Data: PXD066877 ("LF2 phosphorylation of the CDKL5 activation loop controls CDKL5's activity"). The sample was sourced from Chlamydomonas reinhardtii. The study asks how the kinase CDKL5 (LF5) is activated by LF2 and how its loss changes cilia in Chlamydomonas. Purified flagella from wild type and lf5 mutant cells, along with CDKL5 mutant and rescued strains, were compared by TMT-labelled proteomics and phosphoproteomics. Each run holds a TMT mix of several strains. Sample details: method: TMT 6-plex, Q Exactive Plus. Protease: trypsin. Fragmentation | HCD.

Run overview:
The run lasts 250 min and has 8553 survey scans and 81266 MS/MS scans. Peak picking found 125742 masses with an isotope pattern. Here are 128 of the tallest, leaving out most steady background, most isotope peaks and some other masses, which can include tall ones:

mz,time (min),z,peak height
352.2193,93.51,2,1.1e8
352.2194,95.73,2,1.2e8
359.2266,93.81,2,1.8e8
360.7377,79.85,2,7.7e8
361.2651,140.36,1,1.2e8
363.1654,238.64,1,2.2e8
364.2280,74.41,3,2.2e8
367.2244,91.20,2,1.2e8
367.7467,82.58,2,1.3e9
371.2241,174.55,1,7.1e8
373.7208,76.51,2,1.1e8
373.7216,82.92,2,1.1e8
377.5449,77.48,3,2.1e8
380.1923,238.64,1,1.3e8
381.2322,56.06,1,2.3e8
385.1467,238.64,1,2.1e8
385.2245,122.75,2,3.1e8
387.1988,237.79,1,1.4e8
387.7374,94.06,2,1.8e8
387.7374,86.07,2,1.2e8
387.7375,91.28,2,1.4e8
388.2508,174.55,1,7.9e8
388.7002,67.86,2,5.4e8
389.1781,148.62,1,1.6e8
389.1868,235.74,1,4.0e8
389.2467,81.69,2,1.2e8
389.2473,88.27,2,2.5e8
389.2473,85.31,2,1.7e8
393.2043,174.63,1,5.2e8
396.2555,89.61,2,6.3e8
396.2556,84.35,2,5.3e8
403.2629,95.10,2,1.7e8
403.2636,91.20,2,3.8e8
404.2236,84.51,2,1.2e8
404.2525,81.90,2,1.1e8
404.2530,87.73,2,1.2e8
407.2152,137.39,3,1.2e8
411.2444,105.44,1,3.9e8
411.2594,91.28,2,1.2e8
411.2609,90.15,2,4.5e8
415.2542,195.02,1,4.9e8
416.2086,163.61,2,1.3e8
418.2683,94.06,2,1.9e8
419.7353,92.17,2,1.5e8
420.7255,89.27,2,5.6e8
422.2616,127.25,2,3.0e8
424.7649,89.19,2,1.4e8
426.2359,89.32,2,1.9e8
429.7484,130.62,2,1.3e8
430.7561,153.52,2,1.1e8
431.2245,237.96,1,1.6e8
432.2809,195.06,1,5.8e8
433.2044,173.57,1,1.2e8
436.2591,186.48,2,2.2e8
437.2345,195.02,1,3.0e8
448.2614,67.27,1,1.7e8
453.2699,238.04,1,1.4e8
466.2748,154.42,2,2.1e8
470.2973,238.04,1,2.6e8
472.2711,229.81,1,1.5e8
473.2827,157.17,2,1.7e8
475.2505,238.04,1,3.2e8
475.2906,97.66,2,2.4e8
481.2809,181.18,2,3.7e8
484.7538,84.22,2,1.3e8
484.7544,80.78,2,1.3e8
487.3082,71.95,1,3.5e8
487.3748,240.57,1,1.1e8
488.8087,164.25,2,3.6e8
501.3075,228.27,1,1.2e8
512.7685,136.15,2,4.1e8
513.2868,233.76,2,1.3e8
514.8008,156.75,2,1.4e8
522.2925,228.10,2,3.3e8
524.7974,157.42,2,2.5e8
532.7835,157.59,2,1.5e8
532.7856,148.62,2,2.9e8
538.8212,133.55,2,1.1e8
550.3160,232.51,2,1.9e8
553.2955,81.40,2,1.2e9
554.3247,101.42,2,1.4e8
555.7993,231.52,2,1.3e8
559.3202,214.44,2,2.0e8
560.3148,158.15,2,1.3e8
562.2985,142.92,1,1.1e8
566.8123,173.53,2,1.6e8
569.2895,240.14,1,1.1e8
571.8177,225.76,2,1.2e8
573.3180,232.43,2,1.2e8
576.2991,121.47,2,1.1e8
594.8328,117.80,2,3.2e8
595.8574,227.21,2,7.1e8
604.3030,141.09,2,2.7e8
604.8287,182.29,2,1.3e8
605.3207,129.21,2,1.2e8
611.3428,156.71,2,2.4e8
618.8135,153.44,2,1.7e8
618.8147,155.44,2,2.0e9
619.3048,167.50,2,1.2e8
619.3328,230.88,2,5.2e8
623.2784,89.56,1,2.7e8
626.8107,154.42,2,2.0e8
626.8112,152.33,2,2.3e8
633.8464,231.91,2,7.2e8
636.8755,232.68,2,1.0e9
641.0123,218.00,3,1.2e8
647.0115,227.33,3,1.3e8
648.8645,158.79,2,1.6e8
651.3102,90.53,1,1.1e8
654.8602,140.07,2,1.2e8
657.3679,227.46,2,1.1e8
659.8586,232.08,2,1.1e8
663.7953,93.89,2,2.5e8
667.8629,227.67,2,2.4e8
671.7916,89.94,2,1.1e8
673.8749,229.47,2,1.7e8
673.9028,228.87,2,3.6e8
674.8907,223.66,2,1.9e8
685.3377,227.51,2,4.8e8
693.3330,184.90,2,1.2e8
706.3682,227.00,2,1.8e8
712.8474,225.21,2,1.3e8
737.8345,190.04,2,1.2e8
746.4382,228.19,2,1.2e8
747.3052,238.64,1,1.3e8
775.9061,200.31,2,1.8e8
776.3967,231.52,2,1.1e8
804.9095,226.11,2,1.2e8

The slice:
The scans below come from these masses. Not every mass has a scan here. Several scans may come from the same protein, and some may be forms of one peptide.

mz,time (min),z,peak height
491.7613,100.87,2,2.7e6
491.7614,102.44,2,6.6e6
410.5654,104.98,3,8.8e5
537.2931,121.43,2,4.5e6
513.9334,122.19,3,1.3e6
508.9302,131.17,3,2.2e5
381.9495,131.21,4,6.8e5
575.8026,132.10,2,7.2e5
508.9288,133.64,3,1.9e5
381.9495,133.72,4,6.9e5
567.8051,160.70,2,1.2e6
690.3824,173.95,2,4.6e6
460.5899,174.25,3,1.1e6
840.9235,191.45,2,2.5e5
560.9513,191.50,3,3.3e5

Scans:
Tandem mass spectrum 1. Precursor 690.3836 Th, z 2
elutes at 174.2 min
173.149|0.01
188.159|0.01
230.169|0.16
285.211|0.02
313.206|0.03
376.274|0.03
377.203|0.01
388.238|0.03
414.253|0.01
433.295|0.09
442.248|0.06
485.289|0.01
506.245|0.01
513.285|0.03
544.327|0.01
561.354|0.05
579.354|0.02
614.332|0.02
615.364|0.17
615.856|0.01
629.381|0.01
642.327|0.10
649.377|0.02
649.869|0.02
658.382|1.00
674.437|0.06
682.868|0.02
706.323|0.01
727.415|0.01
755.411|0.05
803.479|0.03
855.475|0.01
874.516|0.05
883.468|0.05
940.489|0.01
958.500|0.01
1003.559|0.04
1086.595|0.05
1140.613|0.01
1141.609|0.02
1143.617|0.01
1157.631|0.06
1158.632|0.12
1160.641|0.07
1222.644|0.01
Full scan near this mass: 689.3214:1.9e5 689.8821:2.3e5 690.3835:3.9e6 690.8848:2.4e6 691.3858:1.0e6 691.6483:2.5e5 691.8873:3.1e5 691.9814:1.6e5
Assignments: y1 376.274; y2 433.295; y3 561.354; y4 674.437; y5 803.479; y6 874.516; y7 1003.559; b1 377.203; b2 506.245; b4 706.323; y3-17 544.327; b2-64 442.248; b3-64 513.285; b4-64 642.327; b5-64 755.411; b6-64 883.468; b7-64 940.489; prec-64^2 658.382; cleaved tag 230.169
Suggested sequence: (tmt)-M(ox)EAELQGK(tmt)
Confidence: 90%

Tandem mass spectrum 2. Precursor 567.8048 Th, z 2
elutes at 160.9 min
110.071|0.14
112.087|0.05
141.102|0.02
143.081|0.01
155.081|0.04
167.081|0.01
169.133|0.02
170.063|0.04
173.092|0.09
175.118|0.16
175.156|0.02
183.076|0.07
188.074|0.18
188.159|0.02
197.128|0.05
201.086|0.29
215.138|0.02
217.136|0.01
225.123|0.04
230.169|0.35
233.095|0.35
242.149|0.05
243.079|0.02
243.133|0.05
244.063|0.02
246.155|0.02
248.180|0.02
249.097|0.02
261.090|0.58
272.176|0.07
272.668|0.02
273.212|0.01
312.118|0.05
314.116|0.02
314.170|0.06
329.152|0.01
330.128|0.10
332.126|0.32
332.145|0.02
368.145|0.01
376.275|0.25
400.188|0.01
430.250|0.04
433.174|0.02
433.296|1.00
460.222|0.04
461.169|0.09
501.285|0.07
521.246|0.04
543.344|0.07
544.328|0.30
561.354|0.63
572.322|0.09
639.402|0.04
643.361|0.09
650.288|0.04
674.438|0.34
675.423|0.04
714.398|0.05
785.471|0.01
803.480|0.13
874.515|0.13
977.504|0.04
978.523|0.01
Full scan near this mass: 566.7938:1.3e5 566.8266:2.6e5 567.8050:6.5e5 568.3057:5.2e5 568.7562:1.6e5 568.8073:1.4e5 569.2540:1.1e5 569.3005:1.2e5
Relative to scan 1, this peptide measures about 245.16 Da lighter. Recurring here: scan 1's y1, y2, y3, y4, y5 and y6. Moved by the same mass: scan 1's b2 to 261.090, b4 to 461.169.
Assignments: y1 376.275; y2 433.296; y3 561.354; y4 674.438; y5 803.480; y6 874.515; b2 261.090; b3 332.126; b4 461.169; y3-18 543.344; y3-17 544.328; y5-18 785.471; b2-18 243.079; b3-18 314.116; a2 233.095; a4 433.174; int(EA-28) 173.092; int(EA-18) 183.076; int(EA) 201.086; int(EL-28) 215.138; int(EL-18) 225.123; int(LQ) 242.149; int(EL) 243.133; int(EAE-18) 312.118; int(AEL) 314.170; int(EAE) 330.128; cleaved tag 230.169
Suggested sequence: MEAELQGK(tmt)
Confidence: 99%

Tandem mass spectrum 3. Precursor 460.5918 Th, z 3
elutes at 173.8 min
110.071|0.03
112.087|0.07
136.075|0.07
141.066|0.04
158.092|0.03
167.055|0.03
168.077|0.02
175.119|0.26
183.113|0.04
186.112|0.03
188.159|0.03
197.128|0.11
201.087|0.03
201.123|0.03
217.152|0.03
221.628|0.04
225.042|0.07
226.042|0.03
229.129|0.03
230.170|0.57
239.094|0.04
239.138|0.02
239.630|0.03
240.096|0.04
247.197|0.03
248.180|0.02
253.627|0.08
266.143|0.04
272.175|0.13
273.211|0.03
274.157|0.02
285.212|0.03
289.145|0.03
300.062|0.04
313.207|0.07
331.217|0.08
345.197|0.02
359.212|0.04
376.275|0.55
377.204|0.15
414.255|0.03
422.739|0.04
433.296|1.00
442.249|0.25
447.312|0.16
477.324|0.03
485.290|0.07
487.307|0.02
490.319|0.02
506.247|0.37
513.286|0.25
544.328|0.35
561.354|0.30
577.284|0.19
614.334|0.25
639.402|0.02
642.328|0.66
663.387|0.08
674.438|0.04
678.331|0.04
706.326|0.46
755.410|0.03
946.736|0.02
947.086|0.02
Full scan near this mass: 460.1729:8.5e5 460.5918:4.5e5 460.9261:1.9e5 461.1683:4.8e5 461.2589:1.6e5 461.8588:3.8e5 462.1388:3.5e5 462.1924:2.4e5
Same neutral mass as scan 1, at another charge and at about the same time. Shared peaks include that scan's b1, b2, b4, y1, y2, y3 and y4.
Assignments: y1 376.275; y2 433.296; y2^2 217.152; y3 561.354; y4 674.438; b1 377.204; b2 506.247; b3 577.284; b4 706.326; y3-17 544.328; b2-64 442.249; b3-64 513.286; b4-64 642.328; b5-64 755.410; a4 678.331; int(EA) 201.087; cleaved tag 230.170
Suggested sequence: (tmt)-M(ox)EAELQGK(tmt)
Confidence: 99%

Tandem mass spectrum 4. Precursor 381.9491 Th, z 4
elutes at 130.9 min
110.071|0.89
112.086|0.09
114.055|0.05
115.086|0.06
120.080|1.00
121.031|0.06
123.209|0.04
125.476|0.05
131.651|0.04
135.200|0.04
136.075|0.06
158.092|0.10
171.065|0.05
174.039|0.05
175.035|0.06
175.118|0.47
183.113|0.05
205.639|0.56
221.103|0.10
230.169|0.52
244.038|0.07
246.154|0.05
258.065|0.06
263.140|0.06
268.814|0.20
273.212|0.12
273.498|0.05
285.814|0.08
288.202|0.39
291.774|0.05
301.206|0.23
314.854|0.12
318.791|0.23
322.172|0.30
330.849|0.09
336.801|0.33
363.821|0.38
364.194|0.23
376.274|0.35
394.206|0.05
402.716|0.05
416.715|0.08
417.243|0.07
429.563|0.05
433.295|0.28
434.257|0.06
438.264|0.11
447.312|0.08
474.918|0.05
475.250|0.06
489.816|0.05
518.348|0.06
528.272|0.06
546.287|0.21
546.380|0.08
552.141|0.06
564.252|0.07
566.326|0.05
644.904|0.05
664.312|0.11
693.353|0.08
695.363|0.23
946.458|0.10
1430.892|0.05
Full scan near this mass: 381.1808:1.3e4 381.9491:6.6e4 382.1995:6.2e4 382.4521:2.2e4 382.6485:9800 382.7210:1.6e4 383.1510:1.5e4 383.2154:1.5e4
Assignments: y1 175.118; y2 288.202; y3 417.243; y4 546.287; y5 693.353; b1 301.206; b2 438.264; b3 566.326; b4 695.363; b5^2 416.715; y1-17 158.092; y4-18 528.272; a1 273.212; imm(H) 110.071; imm(R-17) 112.086; imm(F) 120.080; cleaved tag 230.169
Suggested sequence: (tmt)-AHQEHFEQ(deam)IR
Confidence: 99%

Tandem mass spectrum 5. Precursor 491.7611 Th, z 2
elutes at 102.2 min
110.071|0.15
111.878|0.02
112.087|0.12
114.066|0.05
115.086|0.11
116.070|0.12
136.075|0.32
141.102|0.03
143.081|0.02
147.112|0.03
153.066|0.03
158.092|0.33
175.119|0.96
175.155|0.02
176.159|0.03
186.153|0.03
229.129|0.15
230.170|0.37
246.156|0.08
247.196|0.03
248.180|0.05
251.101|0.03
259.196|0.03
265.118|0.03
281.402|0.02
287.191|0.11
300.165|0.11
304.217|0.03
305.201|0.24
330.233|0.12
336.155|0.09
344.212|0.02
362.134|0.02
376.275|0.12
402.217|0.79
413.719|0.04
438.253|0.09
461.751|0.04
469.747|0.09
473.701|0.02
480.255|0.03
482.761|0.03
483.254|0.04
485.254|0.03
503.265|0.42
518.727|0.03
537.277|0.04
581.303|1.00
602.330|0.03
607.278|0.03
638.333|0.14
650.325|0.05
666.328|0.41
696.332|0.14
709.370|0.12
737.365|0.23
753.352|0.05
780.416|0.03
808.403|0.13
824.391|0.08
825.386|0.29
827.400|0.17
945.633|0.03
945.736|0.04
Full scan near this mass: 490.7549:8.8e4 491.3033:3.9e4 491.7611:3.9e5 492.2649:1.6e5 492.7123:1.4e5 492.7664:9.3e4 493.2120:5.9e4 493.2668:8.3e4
Assignments: y1 175.119; y2 246.156; y4 480.255; y5 581.303; y6 696.332; b1 287.191; b2 402.217; b3 503.265; b4 666.328; b5 737.365; b6 808.403; y1-17 158.092; y2-17 229.129; y3-17 300.165; b3-18 485.254; a1 259.196; a4 638.333; a5 709.370; int(AA-28) 115.086; int(AA) 143.081; int(TY) 265.118; int(TYA) 336.155; imm(R-17) 112.087; imm(Y) 136.075; cleaved tag 230.170
Suggested sequence: (tmt)-GN(deam)TYAAR
Confidence: 99%

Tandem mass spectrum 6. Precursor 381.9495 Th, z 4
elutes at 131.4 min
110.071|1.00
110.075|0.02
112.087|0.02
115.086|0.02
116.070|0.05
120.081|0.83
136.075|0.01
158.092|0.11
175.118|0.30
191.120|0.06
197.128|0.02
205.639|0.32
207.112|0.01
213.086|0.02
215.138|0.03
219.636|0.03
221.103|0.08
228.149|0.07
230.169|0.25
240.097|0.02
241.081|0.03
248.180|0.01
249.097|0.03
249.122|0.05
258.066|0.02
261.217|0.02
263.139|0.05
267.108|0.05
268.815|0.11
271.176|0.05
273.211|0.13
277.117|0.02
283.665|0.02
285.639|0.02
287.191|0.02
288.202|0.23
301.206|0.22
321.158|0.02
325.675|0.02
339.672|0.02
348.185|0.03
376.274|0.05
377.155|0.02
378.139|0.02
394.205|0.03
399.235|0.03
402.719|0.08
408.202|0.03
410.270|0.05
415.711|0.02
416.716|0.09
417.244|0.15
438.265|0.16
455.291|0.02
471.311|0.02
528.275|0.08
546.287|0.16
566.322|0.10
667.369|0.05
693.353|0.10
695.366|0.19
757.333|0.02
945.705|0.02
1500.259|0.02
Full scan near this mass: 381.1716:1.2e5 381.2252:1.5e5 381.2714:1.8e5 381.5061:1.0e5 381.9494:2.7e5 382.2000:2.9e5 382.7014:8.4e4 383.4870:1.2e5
Same precursor as scan 4. Shared peaks include scan 4's b3, b4, b5^2, y1, y2, y3, y4 and y5.
Assignments: y1 175.118; y2 288.202; y3 417.244; y4 546.287; y5 693.353; y6^2 415.711; b1 301.206; b2 438.265; b2^2 219.636; b3 566.322; b3^2 283.665; b4 695.366; b4^2 348.185; b5^2 416.716; y1-17 158.092; y2-17 271.176; y3-18 399.235; y4-18 528.275; b4-17^2 339.672; b5-17^2 408.202; a1 273.211; a2 410.270; a4 667.369; int(EH-18) 249.097; int(FE-28) 249.122; int(EH) 267.108; int(FE) 277.117; imm(H) 110.071; imm(R-17) 112.087; imm(F) 120.081; cleaved tag 230.169
Suggested sequence: (tmt)-AHQEHFEQ(deam)IR
Confidence: 99%

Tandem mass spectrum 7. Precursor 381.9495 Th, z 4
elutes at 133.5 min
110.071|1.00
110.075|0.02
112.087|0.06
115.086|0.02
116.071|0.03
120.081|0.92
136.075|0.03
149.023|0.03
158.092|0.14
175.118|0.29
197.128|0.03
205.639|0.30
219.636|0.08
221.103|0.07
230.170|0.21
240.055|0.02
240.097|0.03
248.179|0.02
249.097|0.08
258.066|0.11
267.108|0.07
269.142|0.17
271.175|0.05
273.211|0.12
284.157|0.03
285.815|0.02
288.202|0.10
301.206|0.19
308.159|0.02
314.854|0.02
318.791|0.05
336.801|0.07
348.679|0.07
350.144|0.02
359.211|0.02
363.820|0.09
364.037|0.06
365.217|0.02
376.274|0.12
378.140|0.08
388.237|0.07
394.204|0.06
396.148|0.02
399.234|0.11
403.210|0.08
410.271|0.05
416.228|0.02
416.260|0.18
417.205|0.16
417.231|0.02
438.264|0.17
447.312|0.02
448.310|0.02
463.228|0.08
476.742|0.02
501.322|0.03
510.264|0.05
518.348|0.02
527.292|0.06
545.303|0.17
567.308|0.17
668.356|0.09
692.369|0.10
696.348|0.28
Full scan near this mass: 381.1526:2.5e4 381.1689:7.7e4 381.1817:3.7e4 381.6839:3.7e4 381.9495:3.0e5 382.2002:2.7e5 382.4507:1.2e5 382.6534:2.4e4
Same precursor as scan 6, but 2 min later. A modification may sit on another residue here, which would move the fragments between the two sites. The peaks in common include that scan's b1, b2, b2^2, y1 and y2.
Assignments: y1 175.118; y2 288.202; y3 416.260; y4 545.303; y5 692.369; b1 301.206; b2 438.264; b2^2 219.636; b3 567.308; b3^2 284.157; b4 696.348; b4^2 348.679; b5^2 417.205; y1-17 158.092; y2-17 271.175; y3-17 399.234; y4-18 527.292; a1 273.211; a2 410.271; a4 668.356; int(HQ(deam)) 267.108; int(HQ(deam)E-18) 378.140; int(HQ(deam)E) 396.148; imm(H) 110.071; imm(R-17) 112.087; imm(F) 120.081; cleaved tag 230.170
Suggested sequence: (tmt)-AHQ(deam)EHFEQIR
Confidence: 99%

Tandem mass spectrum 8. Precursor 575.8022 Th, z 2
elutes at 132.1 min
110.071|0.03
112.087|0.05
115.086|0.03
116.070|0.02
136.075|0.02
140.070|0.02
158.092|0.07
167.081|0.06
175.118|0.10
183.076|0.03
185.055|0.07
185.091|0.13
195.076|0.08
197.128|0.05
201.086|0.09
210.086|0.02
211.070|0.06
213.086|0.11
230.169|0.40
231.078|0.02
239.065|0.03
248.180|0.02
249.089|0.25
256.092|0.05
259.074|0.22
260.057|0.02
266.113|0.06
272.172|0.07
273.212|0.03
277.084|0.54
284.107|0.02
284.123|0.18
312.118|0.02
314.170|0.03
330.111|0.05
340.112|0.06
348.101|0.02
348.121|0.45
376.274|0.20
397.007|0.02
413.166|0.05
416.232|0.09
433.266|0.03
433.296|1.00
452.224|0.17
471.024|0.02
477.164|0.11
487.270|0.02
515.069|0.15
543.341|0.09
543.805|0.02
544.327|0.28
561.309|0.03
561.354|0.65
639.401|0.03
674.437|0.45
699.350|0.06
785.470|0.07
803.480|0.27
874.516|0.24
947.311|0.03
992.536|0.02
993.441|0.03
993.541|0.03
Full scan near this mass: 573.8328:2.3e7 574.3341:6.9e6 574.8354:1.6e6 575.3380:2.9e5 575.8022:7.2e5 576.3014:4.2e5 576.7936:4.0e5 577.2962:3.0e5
Relative to scan 1, the neutral mass is about 229.16 Da lighter. Recurring here: that scan's y1, y2, y3, y4, y5 and y6. Moved by the same mass: scan 1's b2 to 277.084, b4 to 477.164.
Assignments: y1 376.274; y2 433.296; y3 561.354; y4 674.437; y5 803.480; y6 874.516; b2 277.084; b3 348.121; b4 477.164; y3-18 543.341; y3-17 544.327; y5-18 785.470; b2-64 213.086; b2-18 259.074; b3-64 284.123; b3-18 330.111; b4-64 413.166; a2 249.089; prec-64^2 543.805; int(EA-18) 183.076; int(EA) 201.086; int(AEL) 314.170; cleaved tag 230.169
Suggested sequence: M(ox)EAELQGK(tmt)
Confidence: 99%

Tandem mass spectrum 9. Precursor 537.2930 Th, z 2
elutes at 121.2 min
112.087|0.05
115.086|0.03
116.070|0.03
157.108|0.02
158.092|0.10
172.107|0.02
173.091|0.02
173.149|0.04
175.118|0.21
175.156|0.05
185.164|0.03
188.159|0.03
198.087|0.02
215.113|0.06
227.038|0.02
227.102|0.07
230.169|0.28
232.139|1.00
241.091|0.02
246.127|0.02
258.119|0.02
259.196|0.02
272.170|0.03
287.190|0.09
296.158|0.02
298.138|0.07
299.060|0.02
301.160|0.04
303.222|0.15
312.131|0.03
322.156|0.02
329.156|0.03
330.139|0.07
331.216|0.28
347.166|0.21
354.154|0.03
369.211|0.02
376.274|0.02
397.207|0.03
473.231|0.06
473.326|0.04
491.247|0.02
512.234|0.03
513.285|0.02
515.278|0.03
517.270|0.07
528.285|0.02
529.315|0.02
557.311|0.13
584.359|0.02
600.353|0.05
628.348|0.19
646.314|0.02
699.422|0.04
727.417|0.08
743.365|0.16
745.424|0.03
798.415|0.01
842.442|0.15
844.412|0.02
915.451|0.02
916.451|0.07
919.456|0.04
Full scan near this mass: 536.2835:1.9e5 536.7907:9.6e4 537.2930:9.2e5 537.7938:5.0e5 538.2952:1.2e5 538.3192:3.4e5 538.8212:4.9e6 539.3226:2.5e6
Assignments: y1 175.118; y2 232.139; y3 347.166; y5 517.270; y6 646.314; y7 743.365; b1 331.216; b3 557.311; b4 628.348; b5 727.417; b6 842.442; y1-18 157.108; y1-17 158.092; y2-17 215.113; y3-18 329.156; y3-17 330.139; a1 303.222; a3 529.315; a4 600.353; a5 699.422; prec-18^2 528.285; int(PE) 227.102; int(PEA) 298.138; int(PEAV) 397.207; int(PEAVD) 512.234; imm(R-17) 112.087; cleaved tag 230.169
Suggested sequence: (tmt)-TPEAVDGR
Confidence: 99%

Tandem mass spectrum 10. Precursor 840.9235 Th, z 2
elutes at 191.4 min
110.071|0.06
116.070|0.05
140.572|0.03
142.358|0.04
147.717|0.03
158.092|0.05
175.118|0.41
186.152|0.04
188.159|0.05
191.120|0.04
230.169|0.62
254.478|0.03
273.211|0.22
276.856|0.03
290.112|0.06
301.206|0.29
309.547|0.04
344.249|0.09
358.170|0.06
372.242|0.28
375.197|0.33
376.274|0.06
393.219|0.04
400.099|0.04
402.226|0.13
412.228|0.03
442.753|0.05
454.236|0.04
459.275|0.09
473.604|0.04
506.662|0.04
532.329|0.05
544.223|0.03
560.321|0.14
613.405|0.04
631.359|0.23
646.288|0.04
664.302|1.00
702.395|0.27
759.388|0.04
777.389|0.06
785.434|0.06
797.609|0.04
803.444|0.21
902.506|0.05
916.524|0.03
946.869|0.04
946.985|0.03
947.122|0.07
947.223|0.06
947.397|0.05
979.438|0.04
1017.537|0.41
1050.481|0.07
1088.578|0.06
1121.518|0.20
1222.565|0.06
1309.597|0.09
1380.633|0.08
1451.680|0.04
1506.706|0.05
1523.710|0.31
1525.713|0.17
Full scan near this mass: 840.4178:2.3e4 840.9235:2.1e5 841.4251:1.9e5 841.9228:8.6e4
Assignments: y1 175.118; y3 375.197; y5 664.302; y8 979.438; y9 1050.481; y10 1121.518; y11 1222.565; y12 1309.597; y13 1380.633; b1 301.206; b2 372.242; b3 459.275; b4 560.321; b5 631.359; b6 702.395; b7 803.444; b8 902.506; b9 1017.537; b10 1088.578; y1-17 158.092; y3-17 358.170; y5-18 646.288; b7-18 785.434; a1 273.211; a2 344.249; a4 532.329; int(AW(diox)) 290.112; cleaved tag 230.169
Suggested sequence: (tmt)-AASTAATVDAW(diox)AER
Confidence: 90%

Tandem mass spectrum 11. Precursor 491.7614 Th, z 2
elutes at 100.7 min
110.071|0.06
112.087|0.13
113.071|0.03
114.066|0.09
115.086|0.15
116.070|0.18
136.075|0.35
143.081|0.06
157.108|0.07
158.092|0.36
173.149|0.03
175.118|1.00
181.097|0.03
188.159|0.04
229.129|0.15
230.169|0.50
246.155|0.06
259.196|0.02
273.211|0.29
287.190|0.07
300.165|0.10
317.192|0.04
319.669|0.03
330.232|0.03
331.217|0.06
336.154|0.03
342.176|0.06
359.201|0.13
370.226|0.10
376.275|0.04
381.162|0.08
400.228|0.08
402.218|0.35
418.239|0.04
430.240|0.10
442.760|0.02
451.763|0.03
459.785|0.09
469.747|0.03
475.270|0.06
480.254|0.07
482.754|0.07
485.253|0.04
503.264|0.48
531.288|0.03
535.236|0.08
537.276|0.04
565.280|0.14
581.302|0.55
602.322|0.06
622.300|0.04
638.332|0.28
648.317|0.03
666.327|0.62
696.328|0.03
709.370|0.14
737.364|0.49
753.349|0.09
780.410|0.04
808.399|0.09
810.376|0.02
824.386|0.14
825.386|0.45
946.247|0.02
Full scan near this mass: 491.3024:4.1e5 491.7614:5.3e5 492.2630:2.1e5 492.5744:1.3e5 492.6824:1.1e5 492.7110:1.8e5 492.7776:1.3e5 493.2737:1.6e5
Same precursor as scan 5, but 2 min earlier. Shared peaks include scan 5's b4, b5, b6, y1, y2, y4, y5 and y6.
Assignments: y1 175.118; y2 246.155; y3 317.192; y4 480.254; y5 581.302; y6 696.328; b1 287.190; b2 402.218; b3 503.264; b4 666.327; b5 737.364; b6 808.399; y1-18 157.108; y1-17 158.092; y2-17 229.129; y3-17 300.165; b3-18 485.253; b4-18 648.317; a1 259.196; a3 475.270; a4 638.332; a5 709.370; a6 780.410; prec-18^2 482.754; int(AA-28) 115.086; int(AA) 143.081; int(TYA) 336.154; imm(R-17) 112.087; imm(Y) 136.075; cleaved tag 230.169
Suggested sequence: (tmt)-GN(deam)TYAAR
Confidence: 99%

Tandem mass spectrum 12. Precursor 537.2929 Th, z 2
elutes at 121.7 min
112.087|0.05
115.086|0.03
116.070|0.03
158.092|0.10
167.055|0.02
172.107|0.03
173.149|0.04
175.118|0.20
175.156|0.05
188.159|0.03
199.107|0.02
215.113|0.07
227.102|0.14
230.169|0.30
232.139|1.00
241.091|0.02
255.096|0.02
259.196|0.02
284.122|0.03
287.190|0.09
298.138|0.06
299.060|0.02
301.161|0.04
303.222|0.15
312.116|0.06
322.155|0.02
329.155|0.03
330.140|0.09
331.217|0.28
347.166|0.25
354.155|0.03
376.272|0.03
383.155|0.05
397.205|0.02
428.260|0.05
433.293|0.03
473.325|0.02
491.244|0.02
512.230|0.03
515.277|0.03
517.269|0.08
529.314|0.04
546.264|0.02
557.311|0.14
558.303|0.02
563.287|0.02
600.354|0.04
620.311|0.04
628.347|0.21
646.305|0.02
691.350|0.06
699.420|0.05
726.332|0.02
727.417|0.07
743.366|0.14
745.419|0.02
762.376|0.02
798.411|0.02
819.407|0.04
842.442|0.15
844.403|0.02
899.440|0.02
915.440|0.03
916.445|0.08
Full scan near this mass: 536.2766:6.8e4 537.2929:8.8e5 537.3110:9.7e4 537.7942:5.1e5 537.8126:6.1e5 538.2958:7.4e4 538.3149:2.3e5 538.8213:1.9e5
Same precursor as scan 9. Recurring here: scan 9's b4, b5, b6, y1, y2, y3, y5 and y7.
Assignments: y1 175.118; y2 232.139; y3 347.166; y5 517.269; y7 743.366; b1 331.217; b3 557.311; b4 628.347; b5 727.417; b6 842.442; y1-17 158.092; y2-17 215.113; y3-18 329.155; y3-17 330.140; y7-17 726.332; a1 303.222; a3 529.314; a4 600.354; a5 699.420; int(PE-28) 199.107; int(PE) 227.102; int(PEA) 298.138; int(PEAV) 397.205; int(PEAVD) 512.230; imm(R-17) 112.087; cleaved tag 230.169
Suggested sequence: (tmt)-TPEAVDGR
Confidence: 99%

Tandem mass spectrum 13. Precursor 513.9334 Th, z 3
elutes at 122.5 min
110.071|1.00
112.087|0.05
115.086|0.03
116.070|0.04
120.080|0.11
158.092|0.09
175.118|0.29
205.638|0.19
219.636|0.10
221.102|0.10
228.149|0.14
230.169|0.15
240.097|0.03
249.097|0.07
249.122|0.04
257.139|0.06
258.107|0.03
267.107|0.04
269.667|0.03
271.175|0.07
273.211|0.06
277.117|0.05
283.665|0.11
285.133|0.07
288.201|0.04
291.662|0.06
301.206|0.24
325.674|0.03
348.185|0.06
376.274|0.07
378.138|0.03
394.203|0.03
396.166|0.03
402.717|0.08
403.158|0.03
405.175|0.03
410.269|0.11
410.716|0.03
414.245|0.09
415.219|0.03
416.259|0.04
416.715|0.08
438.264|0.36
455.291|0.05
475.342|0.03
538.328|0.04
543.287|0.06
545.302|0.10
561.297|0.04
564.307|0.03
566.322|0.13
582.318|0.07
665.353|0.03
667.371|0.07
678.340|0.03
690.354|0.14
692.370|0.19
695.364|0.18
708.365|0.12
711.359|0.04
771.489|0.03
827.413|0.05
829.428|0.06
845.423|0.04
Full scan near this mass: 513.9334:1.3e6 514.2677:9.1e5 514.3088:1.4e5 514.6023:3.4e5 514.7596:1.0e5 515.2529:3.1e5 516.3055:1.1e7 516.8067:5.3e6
Assignments: y1 175.118; y2 288.201; y3 416.259; y4 545.302; y5 692.370; y6 845.423; b1 301.206; b2 438.264; b2^2 219.636; b3 566.322; b3^2 283.665; b4 695.364; b4^2 348.185; y1-17 158.092; y2-17 271.175; y6-18 827.413; b4-17 678.340; a1 273.211; a2 410.269; a3 538.328; a4 667.371; int(QE-18) 240.097; int(FE-28) 249.122; int(QE) 258.107; int(FE) 277.117; int(FEQ) 405.175; imm(H) 110.071; imm(R-17) 112.087; imm(F) 120.080; cleaved tag 230.169
Suggested sequence: (tmt)-AHQEH(ox)FEQIR
Confidence: 40%

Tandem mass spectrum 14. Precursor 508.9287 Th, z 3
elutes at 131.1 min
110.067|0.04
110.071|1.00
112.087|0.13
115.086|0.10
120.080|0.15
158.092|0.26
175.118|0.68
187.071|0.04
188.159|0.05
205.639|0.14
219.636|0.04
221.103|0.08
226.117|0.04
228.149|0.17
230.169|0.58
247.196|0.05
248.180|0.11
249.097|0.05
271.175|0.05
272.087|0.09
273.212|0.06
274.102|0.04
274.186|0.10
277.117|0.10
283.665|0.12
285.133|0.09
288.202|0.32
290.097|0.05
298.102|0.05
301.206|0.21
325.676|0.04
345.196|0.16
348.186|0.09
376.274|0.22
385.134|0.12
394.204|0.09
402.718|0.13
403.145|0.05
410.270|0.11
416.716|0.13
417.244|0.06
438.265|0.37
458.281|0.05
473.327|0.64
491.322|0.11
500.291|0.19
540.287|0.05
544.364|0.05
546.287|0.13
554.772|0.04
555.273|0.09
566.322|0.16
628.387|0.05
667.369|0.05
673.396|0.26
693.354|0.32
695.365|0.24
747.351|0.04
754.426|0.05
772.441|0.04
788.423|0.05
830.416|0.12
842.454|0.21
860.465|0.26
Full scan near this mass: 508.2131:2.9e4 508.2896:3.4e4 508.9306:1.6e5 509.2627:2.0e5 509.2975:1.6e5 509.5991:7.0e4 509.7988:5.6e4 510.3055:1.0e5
The same neutral mass as scan 4, in a different charge state and at about the same time. Recurring here: scan 4's b3, b4, b5^2, y1, y2, y3, y4 and y5.
Assignments: y1 175.118; y2 288.202; y3 417.244; y4 546.287; y5 693.354; y6 830.416; b1 301.206; b2 438.265; b2^2 219.636; b3 566.322; b3^2 283.665; b4 695.365; b4^2 348.186; b5^2 416.716; b7^2 554.772; y1-17 158.092; y2-17 271.175; a1 273.212; a2 410.270; a4 667.369; int(FE) 277.117; int(HF) 285.133; imm(H) 110.071; imm(R-17) 112.087; imm(F) 120.080; cleaved tag 230.169
Suggested sequence: (tmt)-AHQEHFEQ(deam)IR
Confidence: 99%

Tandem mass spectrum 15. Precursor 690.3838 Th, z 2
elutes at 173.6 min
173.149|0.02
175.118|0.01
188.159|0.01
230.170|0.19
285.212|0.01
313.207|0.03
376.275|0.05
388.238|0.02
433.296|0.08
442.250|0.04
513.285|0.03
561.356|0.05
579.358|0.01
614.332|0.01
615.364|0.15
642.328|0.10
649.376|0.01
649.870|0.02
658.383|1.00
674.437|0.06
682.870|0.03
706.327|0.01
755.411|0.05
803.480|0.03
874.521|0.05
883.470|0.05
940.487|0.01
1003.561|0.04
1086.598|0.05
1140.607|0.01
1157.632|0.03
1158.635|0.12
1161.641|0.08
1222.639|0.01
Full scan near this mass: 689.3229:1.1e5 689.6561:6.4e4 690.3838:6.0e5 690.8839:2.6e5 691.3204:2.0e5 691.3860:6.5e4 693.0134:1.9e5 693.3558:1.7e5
Same precursor as scan 1. The peaks in common include that scan's b4, y1, y2, y3, y4, y5, y6 and y7.
Assignments: y1 376.275; y2 433.296; y3 561.356; y4 674.437; y5 803.480; y6 874.521; y7 1003.561; b4 706.327; b2-64 442.250; b3-64 513.285; b4-64 642.328; b5-64 755.411; b6-64 883.470; b7-64 940.487; prec-64^2 658.383; cleaved tag 230.170
Suggested sequence: (tmt)-M(ox)EAELQGK(tmt)
Confidence: 90%

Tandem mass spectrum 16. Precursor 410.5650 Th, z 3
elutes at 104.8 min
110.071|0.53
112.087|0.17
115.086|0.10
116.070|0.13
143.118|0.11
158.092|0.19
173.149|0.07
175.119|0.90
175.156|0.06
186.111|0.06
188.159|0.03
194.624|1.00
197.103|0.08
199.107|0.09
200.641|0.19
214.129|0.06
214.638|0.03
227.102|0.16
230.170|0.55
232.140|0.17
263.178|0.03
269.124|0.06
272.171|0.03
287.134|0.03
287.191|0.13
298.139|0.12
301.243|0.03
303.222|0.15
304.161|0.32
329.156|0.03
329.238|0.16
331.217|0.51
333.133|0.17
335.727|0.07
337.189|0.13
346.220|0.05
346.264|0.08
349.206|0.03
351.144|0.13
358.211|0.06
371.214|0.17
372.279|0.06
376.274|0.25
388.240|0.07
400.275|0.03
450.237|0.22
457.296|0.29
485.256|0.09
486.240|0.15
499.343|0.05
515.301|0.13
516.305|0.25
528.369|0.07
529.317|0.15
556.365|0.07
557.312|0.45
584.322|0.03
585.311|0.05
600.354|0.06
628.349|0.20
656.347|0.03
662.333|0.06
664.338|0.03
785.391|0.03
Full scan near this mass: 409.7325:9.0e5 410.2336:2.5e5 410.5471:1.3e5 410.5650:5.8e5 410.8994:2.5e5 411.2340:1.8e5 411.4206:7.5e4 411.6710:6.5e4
Relative to scan 9, this peptide measures about 156.10 Da heavier. Shared peaks include that scan's b1, b3, b4 and y1. Moved by the same mass: that scan's y2 to 388.240 (y3 here).
Assignments: y1 175.119; y3 388.240; y3^2 194.624; y6^2 337.189; y8^2 450.237; b1 331.217; b3 557.312; b4 628.349; y1-17 158.092; y3-17 371.214; y3-17^2 186.111; y4-18 485.256; y4-17 486.240; y5-18 584.322; y5-17 585.311; y6-17 656.347; y7-17 785.391; a1 303.222; a2 400.275; a3 529.317; a4 600.354; int(PE-28) 199.107; int(GR) 214.129; int(PE) 227.102; int(PEA) 298.139; int(DGR) 329.156; imm(R-17) 112.087; cleaved tag 230.170
Suggested sequence: (tmt)-TPEAVDGRR
Confidence: 98%

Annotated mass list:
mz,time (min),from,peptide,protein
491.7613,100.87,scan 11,(tmt)-GN(deam)TYAAR,RSP3
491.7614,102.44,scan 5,(tmt)-GN(deam)TYAAR,RSP3
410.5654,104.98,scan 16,(tmt)-TPEAVDGRR,RSP3
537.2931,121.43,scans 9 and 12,(tmt)-TPEAVDGR,RSP3
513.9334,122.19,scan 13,(tmt)-AHQEH(ox)FEQIR (only a guess),"RSP3, if the peptide is right"
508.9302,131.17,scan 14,(tmt)-AHQEHFEQ(deam)IR,RSP3
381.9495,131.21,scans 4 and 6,(tmt)-AHQEHFEQ(deam)IR,RSP3
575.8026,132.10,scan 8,M(ox)EAELQGK(tmt),RSP3
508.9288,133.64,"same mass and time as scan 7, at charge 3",(tmt)-AHQ(deam)EHFEQIR,RSP3
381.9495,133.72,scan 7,(tmt)-AHQ(deam)EHFEQIR,RSP3
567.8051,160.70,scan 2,MEAELQGK(tmt),RSP3
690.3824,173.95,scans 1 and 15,(tmt)-M(ox)EAELQGK(tmt),RSP3
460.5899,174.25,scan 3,(tmt)-M(ox)EAELQGK(tmt),RSP3
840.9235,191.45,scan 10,(tmt)-AASTAATVDAW(diox)AER,RSP3
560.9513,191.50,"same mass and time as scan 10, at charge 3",(tmt)-AASTAATVDAW(diox)AER,RSP3

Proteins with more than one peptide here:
- Scans 1, 2, 3, 4, 5, 6, 7, 8, 9, 10, 11, 12, 14, 15 and 16: 6 peptides of Flagellar radial spoke protein 3 (RSP3, P12759). These scans cover residues 50-56, 87-95, 188-197, 322-335 and 339-346 of its 516 residues. Scan 13 may belong here too.